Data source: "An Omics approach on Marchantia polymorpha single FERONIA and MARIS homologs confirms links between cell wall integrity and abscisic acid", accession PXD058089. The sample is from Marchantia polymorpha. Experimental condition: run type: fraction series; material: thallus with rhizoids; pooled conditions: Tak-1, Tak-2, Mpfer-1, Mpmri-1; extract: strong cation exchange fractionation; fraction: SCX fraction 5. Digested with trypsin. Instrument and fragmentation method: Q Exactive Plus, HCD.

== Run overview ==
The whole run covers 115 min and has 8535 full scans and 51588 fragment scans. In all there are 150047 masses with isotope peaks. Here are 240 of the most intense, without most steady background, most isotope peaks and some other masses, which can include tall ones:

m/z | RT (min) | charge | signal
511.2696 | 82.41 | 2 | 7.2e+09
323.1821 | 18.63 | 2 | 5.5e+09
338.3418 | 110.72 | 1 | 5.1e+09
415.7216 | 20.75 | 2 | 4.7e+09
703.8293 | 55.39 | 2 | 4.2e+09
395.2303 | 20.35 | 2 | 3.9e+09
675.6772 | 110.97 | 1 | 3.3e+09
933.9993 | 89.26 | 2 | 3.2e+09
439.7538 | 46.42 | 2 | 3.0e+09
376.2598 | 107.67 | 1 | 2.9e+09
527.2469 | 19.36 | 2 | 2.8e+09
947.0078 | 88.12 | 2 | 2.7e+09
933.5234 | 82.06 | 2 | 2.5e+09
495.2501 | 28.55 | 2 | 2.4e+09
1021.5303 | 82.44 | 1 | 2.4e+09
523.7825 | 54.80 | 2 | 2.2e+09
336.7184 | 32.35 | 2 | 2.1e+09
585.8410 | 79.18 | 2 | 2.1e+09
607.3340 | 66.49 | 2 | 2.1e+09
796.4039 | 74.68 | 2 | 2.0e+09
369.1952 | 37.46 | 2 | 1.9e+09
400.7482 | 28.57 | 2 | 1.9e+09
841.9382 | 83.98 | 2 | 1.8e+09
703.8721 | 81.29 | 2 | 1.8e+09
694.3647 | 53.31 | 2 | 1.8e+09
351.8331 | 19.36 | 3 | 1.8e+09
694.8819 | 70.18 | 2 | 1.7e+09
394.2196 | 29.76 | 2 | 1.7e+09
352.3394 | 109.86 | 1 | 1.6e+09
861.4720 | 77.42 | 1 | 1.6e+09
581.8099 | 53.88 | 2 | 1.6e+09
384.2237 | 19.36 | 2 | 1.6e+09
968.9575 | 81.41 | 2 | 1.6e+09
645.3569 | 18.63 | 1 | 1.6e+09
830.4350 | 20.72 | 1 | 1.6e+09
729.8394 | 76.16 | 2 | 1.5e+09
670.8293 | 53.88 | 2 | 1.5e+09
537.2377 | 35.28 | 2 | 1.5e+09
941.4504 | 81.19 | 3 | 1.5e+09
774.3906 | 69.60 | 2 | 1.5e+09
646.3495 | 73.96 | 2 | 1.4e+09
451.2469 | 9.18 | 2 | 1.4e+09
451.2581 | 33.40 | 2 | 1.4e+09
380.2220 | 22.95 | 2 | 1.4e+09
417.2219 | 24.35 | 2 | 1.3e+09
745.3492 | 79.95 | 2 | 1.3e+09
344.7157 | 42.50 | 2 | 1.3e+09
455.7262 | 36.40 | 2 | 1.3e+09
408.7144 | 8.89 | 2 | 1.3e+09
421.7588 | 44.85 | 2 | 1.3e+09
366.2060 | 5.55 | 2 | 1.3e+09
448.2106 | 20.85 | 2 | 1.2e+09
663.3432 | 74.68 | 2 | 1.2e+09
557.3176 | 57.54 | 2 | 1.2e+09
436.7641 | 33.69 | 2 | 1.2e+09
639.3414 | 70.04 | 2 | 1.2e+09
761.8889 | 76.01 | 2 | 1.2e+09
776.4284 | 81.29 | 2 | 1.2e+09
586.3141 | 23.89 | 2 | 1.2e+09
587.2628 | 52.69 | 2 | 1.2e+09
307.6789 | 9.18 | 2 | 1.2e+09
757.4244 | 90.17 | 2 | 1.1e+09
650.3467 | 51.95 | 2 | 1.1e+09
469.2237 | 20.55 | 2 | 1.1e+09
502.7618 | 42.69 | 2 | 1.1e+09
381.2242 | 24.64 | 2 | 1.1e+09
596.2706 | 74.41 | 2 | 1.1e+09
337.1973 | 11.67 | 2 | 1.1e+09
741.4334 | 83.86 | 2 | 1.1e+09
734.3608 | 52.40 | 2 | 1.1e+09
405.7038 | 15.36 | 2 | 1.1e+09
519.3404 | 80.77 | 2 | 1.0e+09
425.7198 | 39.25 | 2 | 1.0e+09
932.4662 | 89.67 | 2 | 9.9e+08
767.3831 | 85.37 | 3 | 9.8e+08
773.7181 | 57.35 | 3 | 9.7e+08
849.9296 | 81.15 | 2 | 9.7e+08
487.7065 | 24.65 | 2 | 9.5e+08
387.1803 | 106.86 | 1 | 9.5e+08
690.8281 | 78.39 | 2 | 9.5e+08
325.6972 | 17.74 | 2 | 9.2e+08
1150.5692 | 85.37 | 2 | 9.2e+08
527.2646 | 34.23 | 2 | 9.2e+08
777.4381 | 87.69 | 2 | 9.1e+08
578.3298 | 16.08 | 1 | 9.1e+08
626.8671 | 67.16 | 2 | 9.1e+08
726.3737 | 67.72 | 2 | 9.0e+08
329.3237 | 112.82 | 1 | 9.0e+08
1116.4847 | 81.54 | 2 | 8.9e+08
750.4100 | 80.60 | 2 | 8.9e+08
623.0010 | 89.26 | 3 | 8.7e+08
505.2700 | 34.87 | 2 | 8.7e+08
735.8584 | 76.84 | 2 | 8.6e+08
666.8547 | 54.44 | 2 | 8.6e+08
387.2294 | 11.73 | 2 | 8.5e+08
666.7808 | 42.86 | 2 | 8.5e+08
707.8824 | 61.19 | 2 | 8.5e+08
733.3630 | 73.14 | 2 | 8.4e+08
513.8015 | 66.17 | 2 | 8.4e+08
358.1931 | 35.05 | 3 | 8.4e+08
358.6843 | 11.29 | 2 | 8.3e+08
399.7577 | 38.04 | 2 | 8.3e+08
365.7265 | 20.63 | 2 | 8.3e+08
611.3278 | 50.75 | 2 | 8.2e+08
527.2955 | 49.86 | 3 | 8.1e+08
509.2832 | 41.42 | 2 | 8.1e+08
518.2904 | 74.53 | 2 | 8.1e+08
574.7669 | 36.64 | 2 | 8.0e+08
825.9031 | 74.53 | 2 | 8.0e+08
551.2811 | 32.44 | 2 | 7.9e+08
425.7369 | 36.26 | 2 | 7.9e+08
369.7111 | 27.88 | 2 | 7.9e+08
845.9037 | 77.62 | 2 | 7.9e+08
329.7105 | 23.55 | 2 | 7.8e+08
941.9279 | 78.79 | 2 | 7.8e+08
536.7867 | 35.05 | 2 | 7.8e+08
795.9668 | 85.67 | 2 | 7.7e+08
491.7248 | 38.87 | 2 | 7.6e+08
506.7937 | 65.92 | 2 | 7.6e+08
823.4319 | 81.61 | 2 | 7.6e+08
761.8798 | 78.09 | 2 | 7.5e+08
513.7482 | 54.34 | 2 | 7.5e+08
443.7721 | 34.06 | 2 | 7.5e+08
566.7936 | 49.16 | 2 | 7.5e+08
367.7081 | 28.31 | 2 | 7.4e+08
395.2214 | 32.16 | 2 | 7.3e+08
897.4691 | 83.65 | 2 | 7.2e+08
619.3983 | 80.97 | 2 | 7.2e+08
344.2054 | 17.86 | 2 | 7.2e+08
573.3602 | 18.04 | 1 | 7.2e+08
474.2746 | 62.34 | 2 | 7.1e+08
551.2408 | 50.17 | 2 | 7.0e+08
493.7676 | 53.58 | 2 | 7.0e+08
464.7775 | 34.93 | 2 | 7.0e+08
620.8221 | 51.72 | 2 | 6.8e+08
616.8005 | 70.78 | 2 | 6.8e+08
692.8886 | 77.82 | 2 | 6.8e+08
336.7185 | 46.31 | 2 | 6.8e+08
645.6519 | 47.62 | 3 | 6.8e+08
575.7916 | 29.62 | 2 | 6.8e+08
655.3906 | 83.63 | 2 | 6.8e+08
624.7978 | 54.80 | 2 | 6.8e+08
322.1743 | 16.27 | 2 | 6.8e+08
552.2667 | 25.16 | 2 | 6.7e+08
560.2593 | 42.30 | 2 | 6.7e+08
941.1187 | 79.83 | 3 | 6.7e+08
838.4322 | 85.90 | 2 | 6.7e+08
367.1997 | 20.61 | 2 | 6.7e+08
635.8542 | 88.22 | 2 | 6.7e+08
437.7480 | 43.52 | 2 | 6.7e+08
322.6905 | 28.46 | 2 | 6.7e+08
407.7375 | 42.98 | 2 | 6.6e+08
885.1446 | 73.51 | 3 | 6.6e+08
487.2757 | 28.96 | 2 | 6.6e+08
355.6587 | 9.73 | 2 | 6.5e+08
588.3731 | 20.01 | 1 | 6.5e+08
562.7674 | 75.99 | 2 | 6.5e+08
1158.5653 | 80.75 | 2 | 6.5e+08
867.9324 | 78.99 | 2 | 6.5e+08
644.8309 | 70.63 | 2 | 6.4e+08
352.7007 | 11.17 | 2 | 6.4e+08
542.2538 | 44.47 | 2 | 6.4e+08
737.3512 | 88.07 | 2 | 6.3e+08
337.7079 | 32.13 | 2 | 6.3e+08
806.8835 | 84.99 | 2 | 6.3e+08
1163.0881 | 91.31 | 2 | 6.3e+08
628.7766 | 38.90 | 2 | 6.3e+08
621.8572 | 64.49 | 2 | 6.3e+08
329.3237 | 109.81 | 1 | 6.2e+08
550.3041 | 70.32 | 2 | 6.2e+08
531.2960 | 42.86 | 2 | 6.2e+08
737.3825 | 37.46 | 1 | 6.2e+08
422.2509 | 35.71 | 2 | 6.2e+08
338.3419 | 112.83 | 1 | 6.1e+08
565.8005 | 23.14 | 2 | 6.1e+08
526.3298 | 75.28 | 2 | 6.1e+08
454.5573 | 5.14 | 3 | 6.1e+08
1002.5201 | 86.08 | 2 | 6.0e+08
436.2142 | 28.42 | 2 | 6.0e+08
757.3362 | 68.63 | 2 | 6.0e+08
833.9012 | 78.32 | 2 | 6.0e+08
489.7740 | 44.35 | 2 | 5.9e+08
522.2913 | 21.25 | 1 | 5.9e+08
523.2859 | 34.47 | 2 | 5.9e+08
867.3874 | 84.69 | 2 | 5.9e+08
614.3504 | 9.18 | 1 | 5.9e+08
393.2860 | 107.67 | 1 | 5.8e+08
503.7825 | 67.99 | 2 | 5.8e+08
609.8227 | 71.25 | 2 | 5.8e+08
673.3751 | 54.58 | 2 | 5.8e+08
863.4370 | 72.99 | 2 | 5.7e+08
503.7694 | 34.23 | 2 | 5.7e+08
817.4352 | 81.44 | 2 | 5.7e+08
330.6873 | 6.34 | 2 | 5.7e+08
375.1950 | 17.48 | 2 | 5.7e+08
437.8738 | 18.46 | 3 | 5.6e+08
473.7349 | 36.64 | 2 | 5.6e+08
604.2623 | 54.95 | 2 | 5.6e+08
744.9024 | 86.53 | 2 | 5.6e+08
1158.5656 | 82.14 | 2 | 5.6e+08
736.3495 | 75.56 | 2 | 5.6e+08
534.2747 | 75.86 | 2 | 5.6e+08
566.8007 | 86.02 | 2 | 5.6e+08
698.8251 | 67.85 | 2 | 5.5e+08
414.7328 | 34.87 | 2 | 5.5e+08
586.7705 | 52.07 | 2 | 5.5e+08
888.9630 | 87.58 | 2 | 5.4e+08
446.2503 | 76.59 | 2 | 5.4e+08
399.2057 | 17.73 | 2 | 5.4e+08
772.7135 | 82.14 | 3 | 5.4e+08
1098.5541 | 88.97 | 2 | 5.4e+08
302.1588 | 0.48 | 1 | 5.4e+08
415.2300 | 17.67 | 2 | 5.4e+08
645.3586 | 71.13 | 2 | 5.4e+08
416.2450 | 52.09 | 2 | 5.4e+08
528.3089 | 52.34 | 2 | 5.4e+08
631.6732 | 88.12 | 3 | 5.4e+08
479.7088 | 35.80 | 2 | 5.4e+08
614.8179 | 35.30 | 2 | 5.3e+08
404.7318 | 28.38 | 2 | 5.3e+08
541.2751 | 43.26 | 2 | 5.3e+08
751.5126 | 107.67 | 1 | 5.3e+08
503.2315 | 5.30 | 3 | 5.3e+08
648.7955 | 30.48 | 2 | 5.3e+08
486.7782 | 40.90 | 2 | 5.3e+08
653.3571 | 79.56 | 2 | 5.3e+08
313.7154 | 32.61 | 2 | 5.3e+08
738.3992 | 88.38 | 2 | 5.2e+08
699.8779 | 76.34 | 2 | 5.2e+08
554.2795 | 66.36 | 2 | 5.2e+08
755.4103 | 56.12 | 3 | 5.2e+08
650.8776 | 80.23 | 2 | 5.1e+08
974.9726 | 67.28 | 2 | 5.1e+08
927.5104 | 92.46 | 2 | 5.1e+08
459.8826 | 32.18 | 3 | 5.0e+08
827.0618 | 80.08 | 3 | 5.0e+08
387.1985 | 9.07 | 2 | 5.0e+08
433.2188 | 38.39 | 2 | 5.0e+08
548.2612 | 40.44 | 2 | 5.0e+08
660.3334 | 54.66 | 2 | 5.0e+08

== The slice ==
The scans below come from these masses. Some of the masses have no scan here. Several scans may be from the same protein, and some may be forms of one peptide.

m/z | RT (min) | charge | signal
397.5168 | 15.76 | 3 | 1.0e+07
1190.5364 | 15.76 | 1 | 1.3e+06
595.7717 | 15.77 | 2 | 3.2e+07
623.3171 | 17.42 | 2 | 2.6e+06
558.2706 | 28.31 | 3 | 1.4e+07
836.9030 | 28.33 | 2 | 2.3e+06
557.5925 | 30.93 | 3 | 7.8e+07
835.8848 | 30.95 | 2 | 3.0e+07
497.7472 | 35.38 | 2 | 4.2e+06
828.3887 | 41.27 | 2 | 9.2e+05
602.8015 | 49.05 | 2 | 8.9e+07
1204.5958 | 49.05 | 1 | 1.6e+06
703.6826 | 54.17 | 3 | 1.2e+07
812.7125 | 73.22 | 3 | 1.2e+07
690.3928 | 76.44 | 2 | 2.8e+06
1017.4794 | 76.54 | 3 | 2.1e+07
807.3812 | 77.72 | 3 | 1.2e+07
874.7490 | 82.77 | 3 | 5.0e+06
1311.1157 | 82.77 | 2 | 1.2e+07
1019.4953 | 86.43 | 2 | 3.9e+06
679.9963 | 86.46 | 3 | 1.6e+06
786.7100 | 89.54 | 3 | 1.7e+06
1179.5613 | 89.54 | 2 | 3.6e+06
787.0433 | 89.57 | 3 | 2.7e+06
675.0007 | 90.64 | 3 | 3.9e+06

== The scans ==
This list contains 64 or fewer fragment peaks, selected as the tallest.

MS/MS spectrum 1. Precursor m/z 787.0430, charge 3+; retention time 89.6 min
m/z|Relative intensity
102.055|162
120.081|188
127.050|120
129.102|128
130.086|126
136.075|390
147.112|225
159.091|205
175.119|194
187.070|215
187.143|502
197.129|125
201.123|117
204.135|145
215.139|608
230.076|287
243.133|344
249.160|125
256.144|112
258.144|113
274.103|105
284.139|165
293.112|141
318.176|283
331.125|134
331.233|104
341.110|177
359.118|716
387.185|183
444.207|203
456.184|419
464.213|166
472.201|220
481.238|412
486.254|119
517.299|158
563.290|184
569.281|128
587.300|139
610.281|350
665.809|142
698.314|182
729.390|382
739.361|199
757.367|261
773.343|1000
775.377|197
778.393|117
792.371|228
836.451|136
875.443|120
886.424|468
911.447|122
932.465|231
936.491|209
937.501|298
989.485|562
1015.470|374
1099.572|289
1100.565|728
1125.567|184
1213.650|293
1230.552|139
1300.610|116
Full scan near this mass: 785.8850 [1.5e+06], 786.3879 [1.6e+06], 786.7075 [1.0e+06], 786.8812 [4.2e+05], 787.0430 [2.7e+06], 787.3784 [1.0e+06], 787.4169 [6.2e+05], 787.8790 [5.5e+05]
What each peak is:
147.112 → y1 +K
204.135 → y2 +G
318.176 → y3 +N
481.238 → y4 +Y
610.281 → y5 +E
773.343 → y6 +Y
886.424 → y7 +I
1015.470 → y8 +E
1300.610 → y11 +GDL
792.371 → y13++ +PW
215.139 → b2 +LT
387.185 → b4 +GD
486.254 → b5 +V
587.300 → b6 +T
775.377 → b8 +ST
1230.552 → b12
129.102 → y1-H2O
130.086 → y1-NH3
464.213 → y4-NH3
197.129 → b2-H2O
757.367 → b8-H2O
187.143 → a2
201.123 → internal VT
243.133 → internal LE
256.144 → internal PW-CO
274.103 → internal TGD
284.139 → internal PW
293.112 → internal YE
456.184 → internal PWGD
698.314 → internal PWGDLE
102.055 → immonium E
136.075 → immonium Y
159.091 → immonium W
Peptide: LTGDVTSTPWGDLEIYEYNGK at M+1 (firm, 99%)

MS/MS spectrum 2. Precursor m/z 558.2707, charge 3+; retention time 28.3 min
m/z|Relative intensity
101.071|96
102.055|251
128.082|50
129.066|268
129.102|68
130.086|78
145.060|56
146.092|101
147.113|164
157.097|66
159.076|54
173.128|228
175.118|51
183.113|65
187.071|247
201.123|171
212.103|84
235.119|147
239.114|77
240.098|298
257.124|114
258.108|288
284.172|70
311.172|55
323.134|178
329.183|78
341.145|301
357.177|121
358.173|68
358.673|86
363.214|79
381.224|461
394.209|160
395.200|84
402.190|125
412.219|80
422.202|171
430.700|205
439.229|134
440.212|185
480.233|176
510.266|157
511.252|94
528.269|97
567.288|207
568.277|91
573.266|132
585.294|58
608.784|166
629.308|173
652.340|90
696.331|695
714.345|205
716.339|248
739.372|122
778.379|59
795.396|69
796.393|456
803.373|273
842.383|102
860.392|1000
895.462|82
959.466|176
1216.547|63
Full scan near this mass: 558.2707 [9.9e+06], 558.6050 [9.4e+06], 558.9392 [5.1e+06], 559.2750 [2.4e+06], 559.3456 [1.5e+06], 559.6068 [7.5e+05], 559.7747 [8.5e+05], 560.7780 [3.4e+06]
What each peak is:
147.113 → y1 +K
284.172 → y2 +H
381.224 → y3 +P
629.308 → y5 +TM[+15.9949]
716.339 → y6 +S
358.673 → y6++
803.373 → y7 +S
402.190 → y7++
860.392 → y8 +G
430.700 → y8++
959.466 → y9 +V
480.233 → y9++
573.266 → y11++ +GE
608.784 → y12++ +A
257.124 → b2 +QQ
358.173 → b3 +T
585.294 → b6 +VAG
714.345 → b7 +E
129.102 → y1-H2O
130.086 → y1-NH3
363.214 → y3-H2O
652.340 → y6-CH4SO
739.372 → y7-CH4SO
842.383 → y8-H2O
895.462 → y9-CH4SO
239.114 → b2-H2O
240.098 → b2-NH3
341.145 → b3-NH3
439.229 → b4-H2O
440.212 → b4-NH3
510.266 → b5-H2O
511.252 → b5-NH3
567.288 → b6-H2O
568.277 → b6-NH3
696.331 → b7-H2O
795.396 → b8-H2O
796.393 → b8-NH3
101.071 → a1
129.066 → internal AG
145.060 → internal GS
157.097 → internal VG
159.076 → internal GE-CO
173.128 → internal TV-CO
183.113 → internal TV-H2O
187.071 → internal GE
201.123 → internal TV
235.119 → internal PH
258.108 → internal AGE
311.172 → internal QTV-H2O
329.183 → internal QTV
357.177 → internal VAGE
102.055 → immonium E
Peptide: QQTVAGEVGSSTM[+15.9949]PHK (firm, 99%)

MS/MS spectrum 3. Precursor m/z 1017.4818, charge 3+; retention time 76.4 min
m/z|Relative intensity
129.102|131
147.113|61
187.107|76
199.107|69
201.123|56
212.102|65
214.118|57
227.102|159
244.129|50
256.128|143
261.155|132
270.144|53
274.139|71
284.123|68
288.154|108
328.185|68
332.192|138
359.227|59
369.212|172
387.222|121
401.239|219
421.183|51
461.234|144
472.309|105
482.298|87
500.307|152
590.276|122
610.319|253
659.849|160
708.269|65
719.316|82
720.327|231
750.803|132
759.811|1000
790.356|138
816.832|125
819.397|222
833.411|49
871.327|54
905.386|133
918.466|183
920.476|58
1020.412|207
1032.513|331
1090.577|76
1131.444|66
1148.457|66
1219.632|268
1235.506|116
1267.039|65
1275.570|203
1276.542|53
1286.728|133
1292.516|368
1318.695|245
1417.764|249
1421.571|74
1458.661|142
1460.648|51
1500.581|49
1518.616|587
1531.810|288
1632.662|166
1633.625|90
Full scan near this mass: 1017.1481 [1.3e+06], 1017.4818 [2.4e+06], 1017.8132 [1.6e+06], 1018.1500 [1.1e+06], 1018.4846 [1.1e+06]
What each peak is:
147.113 → y1 +K
261.155 → y2 +N
332.192 → y3 +A
461.234 → y4 +E
590.276 → y5 +E
719.316 → y6 +E
790.356 → y7 +A
905.386 → y8 +D
1020.412 → y9 +D
1148.457 → y10 +Q
1235.506 → y11 +S
1292.516 → y12 +G
1421.571 → y13 +E
1518.616 → y14 +P
759.811 → y14++
1632.662 → y15 +N
816.832 → y15++
1275.570 → y24++
187.107 → b2 +VS
274.139 → b3 +S
387.222 → b4 +L
500.307 → b5 +L
920.476 → b9
1090.577 → b11 +GL
1219.632 → b12 +E
610.319 → b12++
1318.695 → b13 +V
659.849 → b13++
1417.764 → b14 +V
1531.810 → b15 +N
129.102 → y1-H2O
244.129 → y2-NH3
1131.444 → y10-NH3
750.803 → y14-H2O++
1267.039 → y24-NH3++
256.128 → b3-H2O
369.212 → b4-H2O
482.298 → b5-H2O
359.227 → a4
472.309 → a5
199.107 → internal PE-CO
201.123 → internal SL
212.102 → internal NP
214.118 → internal VN
227.102 → internal PE
270.144 → internal SSL-H2O
284.123 → internal PEG
288.154 → internal SSL
328.185 → internal EVV
401.239 → internal SSLL
421.183 → internal PGHE
Peptide: VSSLLPGHEGLEVVNPEGSQDDAEEEANK at M+1 (firm, 99%)

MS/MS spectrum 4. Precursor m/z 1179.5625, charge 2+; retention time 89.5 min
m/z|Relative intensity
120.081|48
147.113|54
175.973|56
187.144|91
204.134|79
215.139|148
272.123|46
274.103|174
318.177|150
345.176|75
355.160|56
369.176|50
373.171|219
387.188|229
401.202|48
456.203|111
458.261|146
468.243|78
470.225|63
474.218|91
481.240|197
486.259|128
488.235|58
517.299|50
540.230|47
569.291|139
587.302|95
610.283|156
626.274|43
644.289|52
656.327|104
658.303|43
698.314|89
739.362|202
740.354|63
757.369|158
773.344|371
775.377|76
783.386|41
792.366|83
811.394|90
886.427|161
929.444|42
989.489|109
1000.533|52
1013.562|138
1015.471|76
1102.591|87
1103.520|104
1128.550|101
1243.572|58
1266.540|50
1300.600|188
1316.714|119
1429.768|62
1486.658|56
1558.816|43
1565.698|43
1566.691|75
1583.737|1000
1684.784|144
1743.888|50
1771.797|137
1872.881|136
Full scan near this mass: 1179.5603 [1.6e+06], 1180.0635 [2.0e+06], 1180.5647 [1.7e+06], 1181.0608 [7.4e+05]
What each peak is:
147.113 → y1 +K
204.134 → y2 +G
318.177 → y3 +N
481.240 → y4 +Y
610.283 → y5 +E
773.344 → y6 +Y
886.427 → y7 +I
1015.471 → y8 +E
1128.550 → y9 +L
1243.572 → y10 +D
1300.600 → y11 +G
1583.737 → y13 +PW
792.366 → y13++
1684.784 → y14 +T
1771.797 → y15 +S
1872.881 → y16 +T
215.139 → b2 +LT
387.188 → b4 +GD
486.259 → b5 +V
587.302 → b6 +T
775.377 → b8 +ST
1566.691 → y13-NH3
369.176 → b4-H2O
468.243 → b5-H2O
569.291 → b6-H2O
656.327 → b7-H2O
757.369 → b8-H2O
187.144 → a2
458.261 → a5
272.123 → internal GDV
274.103 → internal TGD
373.171 → internal TGDV
698.314 → internal PWGDLE
Peptide: LTGDVTSTPWGDLEIYEYNGK (firm, 99%)

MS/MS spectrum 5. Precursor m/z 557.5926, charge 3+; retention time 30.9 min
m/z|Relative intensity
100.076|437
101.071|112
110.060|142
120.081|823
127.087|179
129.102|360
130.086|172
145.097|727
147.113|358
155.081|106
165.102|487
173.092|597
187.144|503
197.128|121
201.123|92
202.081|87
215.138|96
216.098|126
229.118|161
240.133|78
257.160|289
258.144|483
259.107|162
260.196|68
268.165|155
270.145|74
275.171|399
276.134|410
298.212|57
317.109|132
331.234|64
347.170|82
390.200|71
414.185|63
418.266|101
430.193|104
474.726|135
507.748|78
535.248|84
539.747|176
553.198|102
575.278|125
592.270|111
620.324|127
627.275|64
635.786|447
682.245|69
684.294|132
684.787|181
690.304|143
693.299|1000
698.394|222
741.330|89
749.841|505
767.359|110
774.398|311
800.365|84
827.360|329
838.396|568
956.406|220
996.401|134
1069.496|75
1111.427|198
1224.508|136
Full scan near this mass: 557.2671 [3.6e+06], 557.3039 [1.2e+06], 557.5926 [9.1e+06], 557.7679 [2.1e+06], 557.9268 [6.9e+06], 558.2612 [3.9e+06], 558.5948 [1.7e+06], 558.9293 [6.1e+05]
What each peak is:
147.113 → y1 +K
275.171 → y2 +Q
390.200 → y3 +D
575.278 → y5 +NA
690.304 → y6 +D
827.360 → y7 +H
414.185 → y7++
956.406 → y8 +E
1069.496 → y9 +L
535.248 → y9++
592.270 → y10++ +N
635.786 → y11++ +S
693.299 → y12++ +D
749.841 → y13++ +I
800.365 → y14++ +T
173.092 → b2 +AT
129.102 → y1-H2O
130.086 → y1-NH3
257.160 → y2-H2O
258.144 → y2-NH3
627.275 → y11-NH3++
684.294 → y12-H2O++
684.787 → y12-NH3++
741.330 → y13-NH3++
155.081 → b2-H2O
268.165 → b3-H2O
539.747 → b10-H2O++
145.097 → a2
187.144 → internal TI-CO
197.128 → internal TI-H2O
201.123 → internal ID-CO
202.081 → internal SN
215.138 → internal TI
229.118 → internal ID
317.109 → internal DSN
430.193 → internal IDSN
101.071 → immonium Q
Peptide: ATIDSNLEHDNADQK (firm, 99%)

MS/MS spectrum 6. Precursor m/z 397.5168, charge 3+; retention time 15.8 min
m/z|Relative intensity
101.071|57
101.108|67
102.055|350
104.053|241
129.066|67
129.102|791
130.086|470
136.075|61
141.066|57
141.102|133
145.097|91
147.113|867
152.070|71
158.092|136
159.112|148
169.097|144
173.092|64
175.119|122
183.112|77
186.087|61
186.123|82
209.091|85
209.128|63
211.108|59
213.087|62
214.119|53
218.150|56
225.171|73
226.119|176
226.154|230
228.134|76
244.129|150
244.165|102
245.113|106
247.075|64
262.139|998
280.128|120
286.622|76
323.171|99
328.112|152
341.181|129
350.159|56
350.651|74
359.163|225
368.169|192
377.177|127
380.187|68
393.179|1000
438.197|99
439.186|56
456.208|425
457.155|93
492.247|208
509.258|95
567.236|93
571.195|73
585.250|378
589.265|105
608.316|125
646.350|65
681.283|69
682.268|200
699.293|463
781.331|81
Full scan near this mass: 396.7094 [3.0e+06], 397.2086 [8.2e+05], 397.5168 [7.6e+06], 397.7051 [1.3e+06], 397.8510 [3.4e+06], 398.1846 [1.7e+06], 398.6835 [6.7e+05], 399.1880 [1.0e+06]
What each peak is:
147.113 → y1 +K
262.139 → y2 +D
393.179 → y3 +M
492.247 → y4 +V
368.169 → y6++ +EN
226.154 → b2 +KP
341.181 → b3 +D
456.208 → b4 +D
585.250 → b5 +E
699.293 → b6 +N
129.102 → y1-H2O
130.086 → y1-NH3
244.129 → y2-H2O
245.113 → y2-NH3
589.265 → y5-NH3
359.163 → y6-H2O++
209.128 → b2-NH3
323.171 → b3-H2O
438.197 → b4-H2O
439.186 → b4-NH3
567.236 → b5-H2O
681.283 → b6-H2O
682.268 → b6-NH3
781.331 → b7-NH3
101.108 → a1
186.123 → internal NV-CO
213.087 → internal PD
214.119 → internal NV
247.075 → internal MD
328.112 → internal PDD
457.155 → internal PDDE
571.195 → internal PDDEN
102.055 → immonium E
104.053 → immonium M
Peptide: KPDDENVMDK (firm, 99%)

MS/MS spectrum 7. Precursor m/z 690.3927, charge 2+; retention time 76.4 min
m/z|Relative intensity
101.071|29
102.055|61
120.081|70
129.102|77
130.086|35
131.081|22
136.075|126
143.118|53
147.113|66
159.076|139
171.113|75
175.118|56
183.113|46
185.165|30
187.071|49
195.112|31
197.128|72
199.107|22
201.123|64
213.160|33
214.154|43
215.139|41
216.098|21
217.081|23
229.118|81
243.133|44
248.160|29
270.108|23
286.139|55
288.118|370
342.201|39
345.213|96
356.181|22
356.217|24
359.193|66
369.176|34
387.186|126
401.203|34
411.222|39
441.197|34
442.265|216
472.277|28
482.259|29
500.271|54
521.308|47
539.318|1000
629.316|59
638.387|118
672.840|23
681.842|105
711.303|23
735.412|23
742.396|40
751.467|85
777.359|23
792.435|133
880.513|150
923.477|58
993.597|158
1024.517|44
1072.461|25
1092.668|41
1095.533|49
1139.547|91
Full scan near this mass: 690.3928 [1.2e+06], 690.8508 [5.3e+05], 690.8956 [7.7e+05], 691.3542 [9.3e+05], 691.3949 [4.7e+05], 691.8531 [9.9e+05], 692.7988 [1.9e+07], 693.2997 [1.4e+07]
What each peak is:
147.113 → y1 +K
248.160 → y2 +T
345.213 → y3 +P
442.265 → y4 +P
539.318 → y5 +P
638.387 → y6 +V
751.467 → y7 +L
880.513 → y8 +E
993.597 → y9 +L
1092.668 → y10 +V
159.076 → b2 +TG
288.118 → b3 +E
387.186 → b4 +V
500.271 → b5 +L
629.316 → b6 +E
742.396 → b7 +L
129.102 → y1-H2O
130.086 → y1-NH3
521.308 → y5-H2O
270.108 → b3-H2O
369.176 → b4-H2O
482.259 → b5-H2O
131.081 → a2
359.193 → a4
472.277 → a5
171.113 → internal PT-CO
185.165 → internal VL-CO
187.071 → internal GE
195.112 → internal PP
197.128 → internal VP
199.107 → internal PT
201.123 → internal EV-CO
213.160 → internal VL
215.139 → internal LE-CO
229.118 → internal EV
243.133 → internal LE
286.139 → internal GEV
342.201 → internal EVL
356.217 → internal LEL
102.055 → immonium E
Peptide: TGEVLELVPPPTK (firm, 99%)

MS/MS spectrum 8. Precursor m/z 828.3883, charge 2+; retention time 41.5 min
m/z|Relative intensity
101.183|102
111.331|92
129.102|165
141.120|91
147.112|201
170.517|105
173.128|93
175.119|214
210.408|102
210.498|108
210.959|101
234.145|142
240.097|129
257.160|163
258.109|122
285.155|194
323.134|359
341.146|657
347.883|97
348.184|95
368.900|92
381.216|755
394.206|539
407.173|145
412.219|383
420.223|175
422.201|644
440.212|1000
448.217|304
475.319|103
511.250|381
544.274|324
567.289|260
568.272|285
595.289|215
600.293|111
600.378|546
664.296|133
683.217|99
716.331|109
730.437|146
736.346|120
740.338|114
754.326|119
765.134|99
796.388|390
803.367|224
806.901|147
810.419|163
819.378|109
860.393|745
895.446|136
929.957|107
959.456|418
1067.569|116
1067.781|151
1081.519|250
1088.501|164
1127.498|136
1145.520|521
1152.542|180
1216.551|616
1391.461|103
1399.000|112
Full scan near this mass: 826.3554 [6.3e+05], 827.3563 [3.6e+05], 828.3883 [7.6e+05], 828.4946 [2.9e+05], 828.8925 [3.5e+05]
Compared with scan 2, the neutral mass is about 17.03 Da lighter. Shared peaks include that scan's y1, y6, y7, y8 and y9. Moved by the same mass: scan 2's b2 to 240.097, b3 to 341.146, b6 to 568.272.
What each peak is:
147.112 → y1 +K
716.331 → y6
803.367 → y7 +S
860.393 → y8 +G
959.456 → y9 +V
1088.501 → y10 +E
1145.520 → y11 +G
1216.551 → y12 +A
240.097 → b2 +[-17.0265]-QQ
341.146 → b3 +T
440.212 → b4 +V
511.250 → b5 +A
568.272 → b6 +G
796.388 → b8 +EV
129.102 → y1-H2O
1081.519 → y11-CH4SO
1127.498 → y11-H2O
323.134 → b3-H2O
422.201 → b4-H2O
412.219 → a4
819.378 → precursor-H2O++
258.109 → internal AGE
Peptide: [-17.0265]-QQTVAGEVGSSTM[+15.9949]PHK (firm, 99%)

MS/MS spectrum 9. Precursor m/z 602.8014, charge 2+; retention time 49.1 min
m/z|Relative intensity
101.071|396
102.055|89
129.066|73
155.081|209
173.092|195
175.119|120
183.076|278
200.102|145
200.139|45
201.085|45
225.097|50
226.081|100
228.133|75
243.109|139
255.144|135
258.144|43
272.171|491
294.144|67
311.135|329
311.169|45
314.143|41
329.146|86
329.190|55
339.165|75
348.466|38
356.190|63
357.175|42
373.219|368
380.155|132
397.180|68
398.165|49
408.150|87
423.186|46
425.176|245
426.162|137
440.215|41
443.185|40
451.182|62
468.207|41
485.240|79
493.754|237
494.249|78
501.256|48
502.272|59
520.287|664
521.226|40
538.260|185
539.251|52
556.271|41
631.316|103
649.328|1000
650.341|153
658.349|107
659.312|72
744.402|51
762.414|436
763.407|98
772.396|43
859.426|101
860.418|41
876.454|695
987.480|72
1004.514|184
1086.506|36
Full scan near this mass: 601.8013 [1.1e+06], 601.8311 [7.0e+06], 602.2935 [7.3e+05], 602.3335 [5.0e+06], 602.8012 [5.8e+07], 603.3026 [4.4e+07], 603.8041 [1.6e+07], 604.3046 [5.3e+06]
What each peak is:
175.119 → y1 +R
272.171 → y2 +P
373.219 → y3 +T
520.287 → y4 +F
649.328 → y5 +E
762.414 → y6 +L
876.454 → y7 +N
1004.514 → y8 +Q
201.085 → b2 +EA
329.146 → b3 +Q
443.185 → b4 +N
556.271 → b5 +L
255.144 → y2-NH3
356.190 → y3-NH3
502.272 → y4-H2O
631.316 → y5-H2O
744.402 → y6-H2O
859.426 → y7-NH3
987.480 → y8-NH3
493.754 → y8-H2O++
494.249 → y8-NH3++
183.076 → b2-H2O
311.135 → b3-H2O
425.176 → b4-H2O
426.162 → b4-NH3
538.260 → b5-H2O
102.055 → a1
173.092 → a2
200.102 → internal AQ
200.139 → internal NL-CO
228.133 → internal NL
243.109 → internal QN
314.143 → internal AQN
339.165 → internal NLE-H2O
357.175 → internal NLE
101.071 → immonium Q
Peptide: EAQNLEFTPR (firm, 99%)

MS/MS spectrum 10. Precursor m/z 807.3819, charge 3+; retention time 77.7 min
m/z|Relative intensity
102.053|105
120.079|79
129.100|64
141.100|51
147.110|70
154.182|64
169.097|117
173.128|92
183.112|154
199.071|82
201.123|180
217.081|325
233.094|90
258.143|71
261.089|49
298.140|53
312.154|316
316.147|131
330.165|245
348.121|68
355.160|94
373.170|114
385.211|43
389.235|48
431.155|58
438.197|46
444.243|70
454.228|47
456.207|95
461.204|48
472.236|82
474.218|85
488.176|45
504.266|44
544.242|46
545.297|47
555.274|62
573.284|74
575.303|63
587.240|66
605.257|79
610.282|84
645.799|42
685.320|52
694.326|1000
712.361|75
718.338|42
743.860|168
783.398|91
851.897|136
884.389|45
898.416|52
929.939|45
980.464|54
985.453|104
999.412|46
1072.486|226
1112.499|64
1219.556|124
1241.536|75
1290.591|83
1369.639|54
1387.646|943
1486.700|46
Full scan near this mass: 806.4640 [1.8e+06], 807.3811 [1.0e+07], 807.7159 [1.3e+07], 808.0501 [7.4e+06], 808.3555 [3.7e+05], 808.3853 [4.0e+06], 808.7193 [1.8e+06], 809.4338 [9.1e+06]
What each peak is:
147.110 → y1 +K
389.235 → y3 +LE
504.266 → y4 +D
575.303 → y5 +A
712.361 → y6 +H
783.398 → y7 +A
898.416 → y8 +D
985.453 → y9 +S
1072.486 → y10 +S
1219.556 → y11 +F
610.282 → y11++
1290.591 → y12 +A
645.799 → y12++
1387.646 → y13 +P
694.326 → y13++
1486.700 → y14 +V
743.860 → y14++
851.897 → y16++ +SE
929.939 → y18++ +GV
980.464 → y19++ +T
201.123 → b2 +LS
330.165 → b3 +E
461.204 → b4 +M
718.338 → b7 +TGV
129.100 → y1-H2O
258.143 → y2-H2O
1369.639 → y13-H2O
685.320 → y13-H2O++
183.112 → b2-H2O
312.154 → b3-H2O
544.242 → b5-H2O
173.128 → a2
169.097 → internal PA
199.071 → internal SE-H2O
217.081 → internal SE
233.094 → internal MT
261.089 → internal EM
298.140 → internal VSE-H2O
316.147 → internal VSE
348.121 → internal SEM
373.170 → internal GVSE
605.257 → internal PAFSSD
102.053 → immonium E
120.079 → immonium F
Peptide: LSEMTGVSEVPAFSSDAHADLEK (firm, 99%)

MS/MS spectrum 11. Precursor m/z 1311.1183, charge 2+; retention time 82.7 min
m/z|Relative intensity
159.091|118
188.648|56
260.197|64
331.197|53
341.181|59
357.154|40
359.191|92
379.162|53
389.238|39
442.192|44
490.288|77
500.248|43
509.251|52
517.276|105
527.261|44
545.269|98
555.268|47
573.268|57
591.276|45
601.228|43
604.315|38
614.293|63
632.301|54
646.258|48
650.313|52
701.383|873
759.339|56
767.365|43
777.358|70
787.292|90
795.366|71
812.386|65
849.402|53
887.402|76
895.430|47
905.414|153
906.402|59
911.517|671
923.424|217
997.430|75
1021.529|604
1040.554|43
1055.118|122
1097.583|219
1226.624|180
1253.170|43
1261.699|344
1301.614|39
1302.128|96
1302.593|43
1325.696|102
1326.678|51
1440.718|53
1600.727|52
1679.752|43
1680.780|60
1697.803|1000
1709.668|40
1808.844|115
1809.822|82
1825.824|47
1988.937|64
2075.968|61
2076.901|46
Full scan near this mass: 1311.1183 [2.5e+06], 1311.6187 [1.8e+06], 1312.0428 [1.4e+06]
What each peak is:
260.197 → y2 +LK
389.238 → y3 +E
490.288 → y4 +T
701.383 → y6 +PN
911.517 → y8 +PL
1040.554 → y9 +E
1097.583 → y10 +G
1226.624 → y11 +E
1325.696 → y12 +V
1440.718 → y13 +D
1697.803 → y15 +PC[+57.0215]
849.402 → y15++
1988.937 → y17 +YQ
2075.968 → y18 +S
545.269 → b5
632.301 → b6 +S
795.366 → b7 +Y
923.424 → b8 +Q
1680.780 → y15-NH3
1808.844 → y16-NH3
357.154 → b3-H2O
527.261 → b5-H2O
614.293 → b6-H2O
777.358 → b7-H2O
905.414 → b8-H2O
906.402 → b8-NH3
517.276 → a5
895.430 → a8
1301.614 → precursor-H2O++
359.191 → internal STGL
379.162 → internal SYQ
442.192 → internal PNTE
601.228 → internal PC[+57.0215]DVE
159.091 → immonium W
Peptide: WSTGLSYQPC[+57.0215]DVEGEPLPNTELK at M+1 (firm, 99%)

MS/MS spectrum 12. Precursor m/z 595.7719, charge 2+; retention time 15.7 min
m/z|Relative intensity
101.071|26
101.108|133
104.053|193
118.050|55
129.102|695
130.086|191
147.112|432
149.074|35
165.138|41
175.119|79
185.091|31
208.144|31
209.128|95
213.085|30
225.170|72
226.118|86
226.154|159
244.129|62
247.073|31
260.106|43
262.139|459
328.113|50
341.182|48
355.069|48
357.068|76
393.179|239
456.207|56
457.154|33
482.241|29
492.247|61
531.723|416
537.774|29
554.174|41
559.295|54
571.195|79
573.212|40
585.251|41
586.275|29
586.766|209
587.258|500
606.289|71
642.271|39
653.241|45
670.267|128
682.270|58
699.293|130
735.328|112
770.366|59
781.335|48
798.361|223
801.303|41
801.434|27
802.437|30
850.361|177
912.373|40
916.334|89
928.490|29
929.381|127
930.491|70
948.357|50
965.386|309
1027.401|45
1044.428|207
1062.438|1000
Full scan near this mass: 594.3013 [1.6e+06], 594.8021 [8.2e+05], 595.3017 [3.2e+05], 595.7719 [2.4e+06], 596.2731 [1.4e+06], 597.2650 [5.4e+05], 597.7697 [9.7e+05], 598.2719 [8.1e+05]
The same neutral mass as scan 6, at another charge and at about the same time. Recurring here: scan 6's b3, b4, b5, b6, y1, y2, y3 and y4.
What each peak is:
147.112 → y1 +K
262.139 → y2 +D
393.179 → y3 +M
492.247 → y4 +V
606.289 → y5 +N
735.328 → y6 +E
850.361 → y7 +D
965.386 → y8 +D
1062.438 → y9 +P
531.723 → y9++
226.154 → b2 +KP
341.182 → b3 +D
456.207 → b4 +D
585.251 → b5 +E
699.293 → b6 +N
798.361 → b7 +V
1044.428 → b9 +MD
129.102 → y1-H2O
130.086 → y1-NH3
244.129 → y2-H2O
948.357 → y8-NH3
208.144 → b2-H2O
209.128 → b2-NH3
682.270 → b6-NH3
781.335 → b7-NH3
912.373 → b8-NH3
1027.401 → b9-NH3
101.108 → a1
770.366 → a7
586.766 → precursor-H2O++
587.258 → precursor-NH3++
185.091 → internal PD-CO
213.085 → internal PD
247.073 → internal MD
328.113 → internal PDD
457.154 → internal PDDE
571.195 → internal PDDEN
670.267 → internal PDDENV
104.053 → immonium M
Peptide: KPDDENVMDK (firm, 99%)

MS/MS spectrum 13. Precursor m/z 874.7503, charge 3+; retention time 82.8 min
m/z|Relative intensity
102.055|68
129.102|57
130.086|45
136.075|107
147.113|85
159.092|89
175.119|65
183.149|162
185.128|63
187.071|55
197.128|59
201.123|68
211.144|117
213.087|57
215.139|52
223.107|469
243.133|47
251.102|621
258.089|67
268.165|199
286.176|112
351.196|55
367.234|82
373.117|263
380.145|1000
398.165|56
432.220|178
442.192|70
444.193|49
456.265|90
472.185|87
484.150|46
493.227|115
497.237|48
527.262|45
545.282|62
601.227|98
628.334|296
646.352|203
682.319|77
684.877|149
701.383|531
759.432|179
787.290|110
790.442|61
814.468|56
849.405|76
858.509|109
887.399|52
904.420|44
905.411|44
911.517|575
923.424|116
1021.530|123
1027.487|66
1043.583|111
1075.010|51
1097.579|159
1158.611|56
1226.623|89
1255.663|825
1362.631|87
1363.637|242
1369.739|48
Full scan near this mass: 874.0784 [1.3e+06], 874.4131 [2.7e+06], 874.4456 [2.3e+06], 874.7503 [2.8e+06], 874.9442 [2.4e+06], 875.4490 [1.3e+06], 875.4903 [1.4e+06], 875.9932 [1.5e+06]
What each peak is:
147.113 → y1 +K
701.383 → y6
351.196 → y6++
814.468 → y7 +L
911.517 → y8 +P
456.265 → y8++
1097.579 → y10 +GE
1226.623 → y11 +E
849.405 → y15++
923.424 → b8
129.102 → y1-H2O
130.086 → y1-NH3
904.420 → y16-H2O++
527.262 → b5-H2O
905.411 → b8-H2O
373.117 → internal PC[+57.0215]D
442.192 → internal PNTE
472.185 → internal PC[+57.0215]DV
601.227 → internal PC[+57.0215]DVE
102.055 → immonium E
136.075 → immonium Y
159.092 → immonium W
Peptide: WSTGLSYQPC[+57.0215]DVEGEPLPNTELK at M+2 (good, 90%)

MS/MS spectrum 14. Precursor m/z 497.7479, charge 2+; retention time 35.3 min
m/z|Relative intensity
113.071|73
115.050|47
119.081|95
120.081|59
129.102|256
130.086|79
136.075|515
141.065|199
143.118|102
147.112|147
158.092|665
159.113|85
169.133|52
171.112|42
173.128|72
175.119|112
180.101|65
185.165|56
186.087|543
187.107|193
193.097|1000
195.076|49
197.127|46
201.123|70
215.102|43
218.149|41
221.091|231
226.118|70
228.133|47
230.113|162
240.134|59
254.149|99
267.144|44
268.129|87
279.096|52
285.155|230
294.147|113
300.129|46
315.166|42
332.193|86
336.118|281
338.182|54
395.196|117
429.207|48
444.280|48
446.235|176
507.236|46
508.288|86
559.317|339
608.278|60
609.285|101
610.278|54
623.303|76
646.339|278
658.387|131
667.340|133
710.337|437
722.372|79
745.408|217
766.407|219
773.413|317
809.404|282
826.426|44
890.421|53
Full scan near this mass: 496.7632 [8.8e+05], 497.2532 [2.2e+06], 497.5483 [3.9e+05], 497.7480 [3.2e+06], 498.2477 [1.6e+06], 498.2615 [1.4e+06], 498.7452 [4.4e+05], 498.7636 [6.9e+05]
What each peak is:
147.112 → y1 +K
294.147 → y2 +M[+15.9949]
395.196 → y3 +T
623.303 → y5 +DL
710.337 → y6 +S
809.404 → y7 +V
186.087 → b2 +NA
285.155 → b3 +V
129.102 → y1-H2O
130.086 → y1-NH3
444.280 → y4-CH4SO
646.339 → y6-CH4SO
745.408 → y7-CH4SO
267.144 → b3-H2O
268.129 → b3-NH3
158.092 → a2
Peptide: NAVSDLTM[+15.9949]K (firm, 99%)

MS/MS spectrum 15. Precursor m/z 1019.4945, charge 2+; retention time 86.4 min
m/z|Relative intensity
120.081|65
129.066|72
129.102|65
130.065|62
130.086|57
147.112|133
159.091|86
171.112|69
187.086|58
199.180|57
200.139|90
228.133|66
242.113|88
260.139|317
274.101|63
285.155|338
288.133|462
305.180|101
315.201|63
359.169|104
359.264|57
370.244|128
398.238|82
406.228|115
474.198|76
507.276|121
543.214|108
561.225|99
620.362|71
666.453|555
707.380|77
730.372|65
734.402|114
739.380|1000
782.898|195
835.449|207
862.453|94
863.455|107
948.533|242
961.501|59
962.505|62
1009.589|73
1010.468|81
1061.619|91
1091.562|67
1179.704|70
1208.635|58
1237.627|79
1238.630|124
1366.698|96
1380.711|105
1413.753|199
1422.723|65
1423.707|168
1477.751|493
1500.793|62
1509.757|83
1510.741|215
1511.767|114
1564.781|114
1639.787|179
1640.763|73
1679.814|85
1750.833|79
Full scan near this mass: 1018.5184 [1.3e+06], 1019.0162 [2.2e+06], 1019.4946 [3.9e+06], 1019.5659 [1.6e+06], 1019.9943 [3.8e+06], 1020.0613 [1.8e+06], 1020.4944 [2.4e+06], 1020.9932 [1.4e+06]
What each peak is:
147.112 → y1 +K
305.180 → y3 +GT
406.228 → y4 +T
507.276 → y5 +T
620.362 → y6 +L
734.402 → y7 +N
835.449 → y8 +T
948.533 → y9 +L
1061.619 → y10 +I
1380.711 → y13 +GDM[+15.9949]
1477.751 → y14 +P
739.380 → y14++
1564.781 → y15 +S
782.898 → y15++
1679.814 → y16 +D
1750.833 → y17 +A
288.133 → b2 +TW
359.169 → b3 +A
474.198 → b4 +D
561.225 → b5 +S
129.102 → y1-H2O
130.086 → y1-NH3
1413.753 → y14-CH4SO
707.380 → y14-CH4SO++
730.372 → y14-H2O++
1500.793 → y15-CH4SO
543.214 → b5-H2O
260.139 → a2
200.139 → internal NL-CO
228.133 → internal NL
242.113 → internal SPG
274.101 → internal ADS
159.091 → immonium W
Peptide: TWADSPGDM[+15.9949]ILTNLTTGTK (firm, 99%)
Likely co-fragmented peptide: VANIESGGAFEVSSAEDILK (2+), giving b2 171.112, b3 285.155, b4 398.238, y8 862.453, y11 1237.627

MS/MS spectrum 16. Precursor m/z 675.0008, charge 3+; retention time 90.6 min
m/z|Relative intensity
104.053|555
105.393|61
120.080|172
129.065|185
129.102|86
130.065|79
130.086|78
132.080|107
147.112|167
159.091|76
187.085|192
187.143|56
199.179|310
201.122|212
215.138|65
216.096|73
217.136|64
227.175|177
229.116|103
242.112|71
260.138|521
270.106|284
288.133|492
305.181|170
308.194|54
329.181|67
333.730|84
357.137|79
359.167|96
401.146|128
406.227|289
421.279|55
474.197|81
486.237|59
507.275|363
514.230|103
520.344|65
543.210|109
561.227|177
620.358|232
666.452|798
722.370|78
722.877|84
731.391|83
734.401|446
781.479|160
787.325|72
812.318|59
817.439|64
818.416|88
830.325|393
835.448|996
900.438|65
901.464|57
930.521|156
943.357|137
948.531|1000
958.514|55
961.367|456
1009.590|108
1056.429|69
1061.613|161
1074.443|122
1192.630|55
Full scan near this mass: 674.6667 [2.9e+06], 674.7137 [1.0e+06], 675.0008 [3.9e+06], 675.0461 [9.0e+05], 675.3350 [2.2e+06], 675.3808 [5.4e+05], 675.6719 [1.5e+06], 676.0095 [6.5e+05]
What each peak is:
147.112 → y1 +K
305.181 → y3 +GT
406.227 → y4 +T
507.275 → y5 +T
620.358 → y6 +L
734.401 → y7 +N
835.448 → y8 +T
948.531 → y9 +L
1061.613 → y10 +I
288.133 → b2 +TW
359.167 → b3 +A
474.197 → b4 +D
561.227 → b5 +S
830.325 → b8 +PGD
961.367 → b9 +M
1074.443 → b10 +I
129.102 → y1-H2O
130.086 → y1-NH3
817.439 → y8-H2O
818.416 → y8-NH3
930.521 → y9-H2O
722.370 → y14-H2O++
812.318 → b8-H2O
943.357 → b9-H2O
260.138 → a2
187.143 → internal LT-CO
199.179 → internal IL-CO
215.138 → internal LT
216.096 → internal TN
227.175 → internal IL
242.112 → internal SPG
270.106 → internal PGD
329.181 → internal LTN
357.137 → internal DSPG
401.146 → internal PGDM
514.230 → internal PGDMI
104.053 → immonium M
159.091 → immonium W
722.877 → y14-H2O++ isotope
Peptide: TWADSPGDMILTNLTTGTK at M+1 (firm, 99%)

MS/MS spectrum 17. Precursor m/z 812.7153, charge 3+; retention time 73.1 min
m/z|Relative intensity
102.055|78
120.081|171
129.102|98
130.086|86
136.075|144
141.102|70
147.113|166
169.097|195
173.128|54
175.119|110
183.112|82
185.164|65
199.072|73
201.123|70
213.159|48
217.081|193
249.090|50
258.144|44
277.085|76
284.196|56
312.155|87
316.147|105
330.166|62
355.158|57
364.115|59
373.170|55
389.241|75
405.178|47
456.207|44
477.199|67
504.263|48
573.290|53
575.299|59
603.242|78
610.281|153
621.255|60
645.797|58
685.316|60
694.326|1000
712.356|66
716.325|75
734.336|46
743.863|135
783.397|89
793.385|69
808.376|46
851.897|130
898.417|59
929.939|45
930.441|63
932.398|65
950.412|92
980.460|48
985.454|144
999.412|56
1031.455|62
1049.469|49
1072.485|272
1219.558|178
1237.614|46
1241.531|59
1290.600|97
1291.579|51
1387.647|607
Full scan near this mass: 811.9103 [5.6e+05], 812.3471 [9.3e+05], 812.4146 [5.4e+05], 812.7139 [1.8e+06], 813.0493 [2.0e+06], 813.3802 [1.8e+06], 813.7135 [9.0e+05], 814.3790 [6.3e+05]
Compared with scan 10, the neutral mass is about 16.00 Da heavier. The peaks in common include scan 10's y12, y12++, y13, y13++, y14++, y16++, y18++ and y19++. Moved by the same mass: that scan's b4 to 477.199, b7 to 734.336.
What each peak is:
147.113 → y1 +K
389.241 → y3 +LE
504.263 → y4 +D
575.299 → y5 +A
712.356 → y6 +H
783.397 → y7 +A
898.417 → y8 +D
985.454 → y9 +S
1072.485 → y10 +S
1219.558 → y11 +F
610.281 → y11++
1290.600 → y12 +A
645.797 → y12++
1387.647 → y13 +P
694.326 → y13++
743.863 → y14++ +V
808.376 → y15++ +E
851.897 → y16++ +S
929.939 → y18++ +GV
980.460 → y19++ +T
201.123 → b2 +LS
330.166 → b3 +E
477.199 → b4 +M[+15.9949]
734.336 → b7 +TGV
950.412 → b9 +SE
1049.469 → b10 +V
129.102 → y1-H2O
130.086 → y1-NH3
258.144 → y2-H2O
685.316 → y13-H2O++
183.112 → b2-H2O
312.155 → b3-H2O
716.325 → b7-H2O
932.398 → b9-H2O
1031.455 → b10-H2O
173.128 → a2
141.102 → internal PA-CO
169.097 → internal PA
199.072 → internal SE-H2O
217.081 → internal SE
249.090 → internal M[+15.9949]T
277.085 → internal EM[+15.9949]
316.147 → internal VSE
364.115 → internal SEM[+15.9949]
373.170 → internal GVSE
405.178 → internal M[+15.9949]TGV
102.055 → immonium E
120.081 → immonium F
930.441 → y18++ isotope
Peptide: LSEM[+15.9949]TGVSEVPAFSSDAHADLEK (firm, 99%)

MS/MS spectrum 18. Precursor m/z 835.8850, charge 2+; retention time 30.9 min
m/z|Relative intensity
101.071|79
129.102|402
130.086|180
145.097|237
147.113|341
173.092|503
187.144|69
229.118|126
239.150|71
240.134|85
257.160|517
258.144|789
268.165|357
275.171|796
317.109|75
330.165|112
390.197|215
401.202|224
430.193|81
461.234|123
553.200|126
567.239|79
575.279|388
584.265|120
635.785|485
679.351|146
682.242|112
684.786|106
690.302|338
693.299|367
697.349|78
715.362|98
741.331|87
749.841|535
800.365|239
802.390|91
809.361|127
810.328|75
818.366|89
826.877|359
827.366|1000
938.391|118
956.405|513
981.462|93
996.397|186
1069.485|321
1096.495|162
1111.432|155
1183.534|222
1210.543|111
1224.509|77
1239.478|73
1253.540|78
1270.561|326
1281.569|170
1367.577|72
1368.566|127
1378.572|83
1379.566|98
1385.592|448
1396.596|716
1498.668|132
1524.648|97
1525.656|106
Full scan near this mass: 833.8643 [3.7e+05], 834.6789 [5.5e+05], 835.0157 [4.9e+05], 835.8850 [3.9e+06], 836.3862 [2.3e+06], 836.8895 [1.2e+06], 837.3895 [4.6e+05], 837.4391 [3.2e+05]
The same neutral mass as scan 5, at another charge and at about the same time. Shared peaks include that scan's y6, y7, y8, y9, y11++, y12++, y13++ and y14++.
What each peak is:
147.113 → y1 +K
275.171 → y2 +Q
390.197 → y3 +D
461.234 → y4 +A
575.279 → y5 +N
690.302 → y6 +D
827.366 → y7 +H
956.405 → y8 +E
1069.485 → y9 +L
1183.534 → y10 +N
1270.561 → y11 +S
635.785 → y11++
1385.592 → y12 +D
693.299 → y12++
1498.668 → y13 +I
749.841 → y13++
800.365 → y14++ +T
173.092 → b2 +AT
401.202 → b4 +ID
715.362 → b7 +SNL
981.462 → b9 +EH
1096.495 → b10 +D
1281.569 → b12 +NA
1396.596 → b13 +D
1524.648 → b14 +Q
129.102 → y1-H2O
130.086 → y1-NH3
257.160 → y2-H2O
258.144 → y2-NH3
938.391 → y8-H2O
1253.540 → y11-NH3
1367.577 → y12-H2O
1368.566 → y12-NH3
684.786 → y12-NH3++
741.331 → y13-NH3++
268.165 → b3-H2O
584.265 → b6-H2O
697.349 → b7-H2O
1378.572 → b13-H2O
1379.566 → b13-NH3
145.097 → a2
826.877 → precursor-H2O++
229.118 → internal ID
317.109 → internal DSN
330.165 → internal TID
430.193 → internal IDSN
101.071 → immonium Q
1525.656 → b14 isotope
Peptide: ATIDSNLEHDNADQK (firm, 99%)

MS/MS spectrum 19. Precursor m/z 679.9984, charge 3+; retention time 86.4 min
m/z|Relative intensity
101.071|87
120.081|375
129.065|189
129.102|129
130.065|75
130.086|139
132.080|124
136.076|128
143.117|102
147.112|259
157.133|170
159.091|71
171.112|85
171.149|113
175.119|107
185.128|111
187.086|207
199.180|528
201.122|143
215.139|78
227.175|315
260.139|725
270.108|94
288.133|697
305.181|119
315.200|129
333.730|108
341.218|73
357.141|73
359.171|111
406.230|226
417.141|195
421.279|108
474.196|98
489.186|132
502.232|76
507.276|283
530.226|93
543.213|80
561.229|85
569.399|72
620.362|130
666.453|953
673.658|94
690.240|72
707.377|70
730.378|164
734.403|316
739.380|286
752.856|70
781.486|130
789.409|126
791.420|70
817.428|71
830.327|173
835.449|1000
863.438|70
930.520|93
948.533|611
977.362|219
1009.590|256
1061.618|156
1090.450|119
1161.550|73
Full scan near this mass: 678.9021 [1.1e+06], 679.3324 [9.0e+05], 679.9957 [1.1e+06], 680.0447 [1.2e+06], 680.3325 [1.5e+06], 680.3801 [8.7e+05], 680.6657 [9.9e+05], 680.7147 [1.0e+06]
Same neutral mass as scan 15, at another charge and at about the same time. The peaks in common include scan 15's y4, y5, y6, y7, y8, y9, y10 and y14++.
What each peak is:
147.112 → y1 +K
305.181 → y3 +GT
406.230 → y4 +T
507.276 → y5 +T
620.362 → y6 +L
734.403 → y7 +N
835.449 → y8 +T
948.533 → y9 +L
1061.618 → y10 +I
739.380 → y14++
288.133 → b2 +TW
359.171 → b3 +A
474.196 → b4 +D
561.229 → b5 +S
830.327 → b8 +PGD
977.362 → b9 +M[+15.9949]
1090.450 → b10 +I
129.102 → y1-H2O
130.086 → y1-NH3
930.520 → y9-H2O
707.377 → y14-CH4SO++
730.378 → y14-H2O++
543.213 → b5-H2O
260.139 → a2
199.180 → internal IL-CO
215.139 → internal LT
227.175 → internal IL
270.108 → internal PGD
357.141 → internal DSPG
417.141 → internal PGDM[+15.9949]
530.226 → internal PGDM[+15.9949]I
159.091 → immonium W
Peptide: TWADSPGDM[+15.9949]ILTNLTTGTK (firm, 99%)

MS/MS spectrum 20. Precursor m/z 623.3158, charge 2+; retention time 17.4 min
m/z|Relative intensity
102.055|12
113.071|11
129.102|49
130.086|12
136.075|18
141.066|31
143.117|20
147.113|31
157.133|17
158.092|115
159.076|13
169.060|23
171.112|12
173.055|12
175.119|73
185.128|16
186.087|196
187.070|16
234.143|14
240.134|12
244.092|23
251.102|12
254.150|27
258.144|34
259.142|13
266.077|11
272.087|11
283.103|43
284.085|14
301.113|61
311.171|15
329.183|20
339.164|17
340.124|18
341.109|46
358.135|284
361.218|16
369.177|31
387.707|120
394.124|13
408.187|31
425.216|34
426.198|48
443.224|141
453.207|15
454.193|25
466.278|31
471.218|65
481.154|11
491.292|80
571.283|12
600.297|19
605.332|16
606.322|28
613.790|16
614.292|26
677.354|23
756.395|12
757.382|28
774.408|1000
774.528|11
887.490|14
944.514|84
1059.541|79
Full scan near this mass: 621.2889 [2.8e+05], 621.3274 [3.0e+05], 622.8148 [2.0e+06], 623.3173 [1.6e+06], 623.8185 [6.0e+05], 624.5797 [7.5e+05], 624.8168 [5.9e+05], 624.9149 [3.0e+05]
What each peak is:
175.119 → y1 +R
491.292 → y4 +STK
606.322 → y5 +D
677.354 → y6 +A
774.408 → y7 +P
387.707 → y7++
887.490 → y8 +I
944.514 → y9 +G
1059.541 → y10 +D
186.087 → b2 +NA
301.113 → b3 +D
358.135 → b4 +G
471.218 → b5 +I
756.395 → y7-H2O
757.382 → y7-NH3
169.060 → b2-NH3
283.103 → b3-H2O
284.085 → b3-NH3
340.124 → b4-H2O
341.109 → b4-NH3
453.207 → b5-H2O
454.193 → b5-NH3
158.092 → a2
443.224 → a5
143.117 → internal GI-CO
159.076 → internal AD-CO
171.112 → internal GI
173.055 → internal DG
187.070 → internal AD
244.092 → internal ADG
600.297 → internal PADSTK
Peptide: NADGIPADSTKR at M+1 (firm, 99%)

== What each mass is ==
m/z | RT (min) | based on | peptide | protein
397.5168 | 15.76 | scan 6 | KPDDENVMDK | Uncharacterized protein (A0A176WKQ9)
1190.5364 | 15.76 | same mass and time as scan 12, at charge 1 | KPDDENVMDK | Uncharacterized protein (A0A176WKQ9)
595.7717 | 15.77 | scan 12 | KPDDENVMDK | Uncharacterized protein (A0A176WKQ9)
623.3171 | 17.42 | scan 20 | NADGIPADSTKR at M+1 | Uncharacterized protein (A0A176WKQ9)
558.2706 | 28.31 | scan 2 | QQTVAGEVGSSTM[+15.9949]PHK | Adenylosuccinate lyase (A0A176VV32)
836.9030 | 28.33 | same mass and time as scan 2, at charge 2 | QQTVAGEVGSSTM[+15.9949]PHK | Adenylosuccinate lyase (A0A176VV32)
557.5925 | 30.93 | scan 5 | ATIDSNLEHDNADQK | Oxysterol-binding protein (A0A176WI65)
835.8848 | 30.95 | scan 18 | ATIDSNLEHDNADQK | Oxysterol-binding protein (A0A176WI65)
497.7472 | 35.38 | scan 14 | NAVSDLTM[+15.9949]K | Uncharacterized protein (A0A176WKQ9)
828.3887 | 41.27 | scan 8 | [-17.0265]-QQTVAGEVGSSTM[+15.9949]PHK | Adenylosuccinate lyase (A0A176VV32)
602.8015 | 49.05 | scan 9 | EAQNLEFTPR | Oxysterol-binding protein (A0A176WI65)
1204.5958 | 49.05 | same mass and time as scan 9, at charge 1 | EAQNLEFTPR | Oxysterol-binding protein (A0A176WI65)
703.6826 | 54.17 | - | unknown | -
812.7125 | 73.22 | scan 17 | LSEM[+15.9949]TGVSEVPAFSSDAHADLEK | Adenylosuccinate lyase (A0A176VV32)
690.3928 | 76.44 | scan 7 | TGEVLELVPPPTK | Oxysterol-binding protein (A0A176WI65)
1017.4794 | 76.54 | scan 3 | VSSLLPGHEGLEVVNPEGSQDDAEEEANK at M+1 | Oxysterol-binding protein (A0A176WI65)
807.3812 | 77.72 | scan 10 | LSEMTGVSEVPAFSSDAHADLEK | Adenylosuccinate lyase (A0A176VV32)
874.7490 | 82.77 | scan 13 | WSTGLSYQPC[+57.0215]DVEGEPLPNTELK at M+2 | Oxysterol-binding protein (A0A176WI65)
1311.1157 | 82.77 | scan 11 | WSTGLSYQPC[+57.0215]DVEGEPLPNTELK at M+1 | Oxysterol-binding protein (A0A176WI65)
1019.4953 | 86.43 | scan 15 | TWADSPGDM[+15.9949]ILTNLTTGTK | Oxysterol-binding protein (A0A176WI65)
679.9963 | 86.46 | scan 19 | TWADSPGDM[+15.9949]ILTNLTTGTK | Oxysterol-binding protein (A0A176WI65)
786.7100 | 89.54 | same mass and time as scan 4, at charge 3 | LTGDVTSTPWGDLEIYEYNGK | Oxysterol-binding protein (A0A176WI65)
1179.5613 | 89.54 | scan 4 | LTGDVTSTPWGDLEIYEYNGK | Oxysterol-binding protein (A0A176WI65)
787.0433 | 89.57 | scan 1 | LTGDVTSTPWGDLEIYEYNGK at M+1 | Oxysterol-binding protein (A0A176WI65)
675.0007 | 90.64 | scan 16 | TWADSPGDMILTNLTTGTK at M+1 | Oxysterol-binding protein (A0A176WI65)

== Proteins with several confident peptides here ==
- Scans 1, 3, 4, 5, 7, 9, 11, 13, 15, 16, 18 and 19: 7 peptides of Oxysterol-binding protein (AXG93_2278s1210, A0A176WI65). These scans cover residues 122-150, 308-320, 329-347, 384-406, 480-489, 493-513 and 519-533 of its 564 residues.
- Scans 2, 8, 10 and 17: 2 peptides of Adenylosuccinate lyase (AXG93_2752s1670, A0A176VV32). These scans cover residues 142-164 and 381-396 of its 551 residues.
- Scans 6, 12, 14 and 20: 3 peptides of Uncharacterized protein (AXG93_2884s1230, A0A176WKQ9). These scans cover residues 60-69, 72-80 and 166-177 of its 193 residues.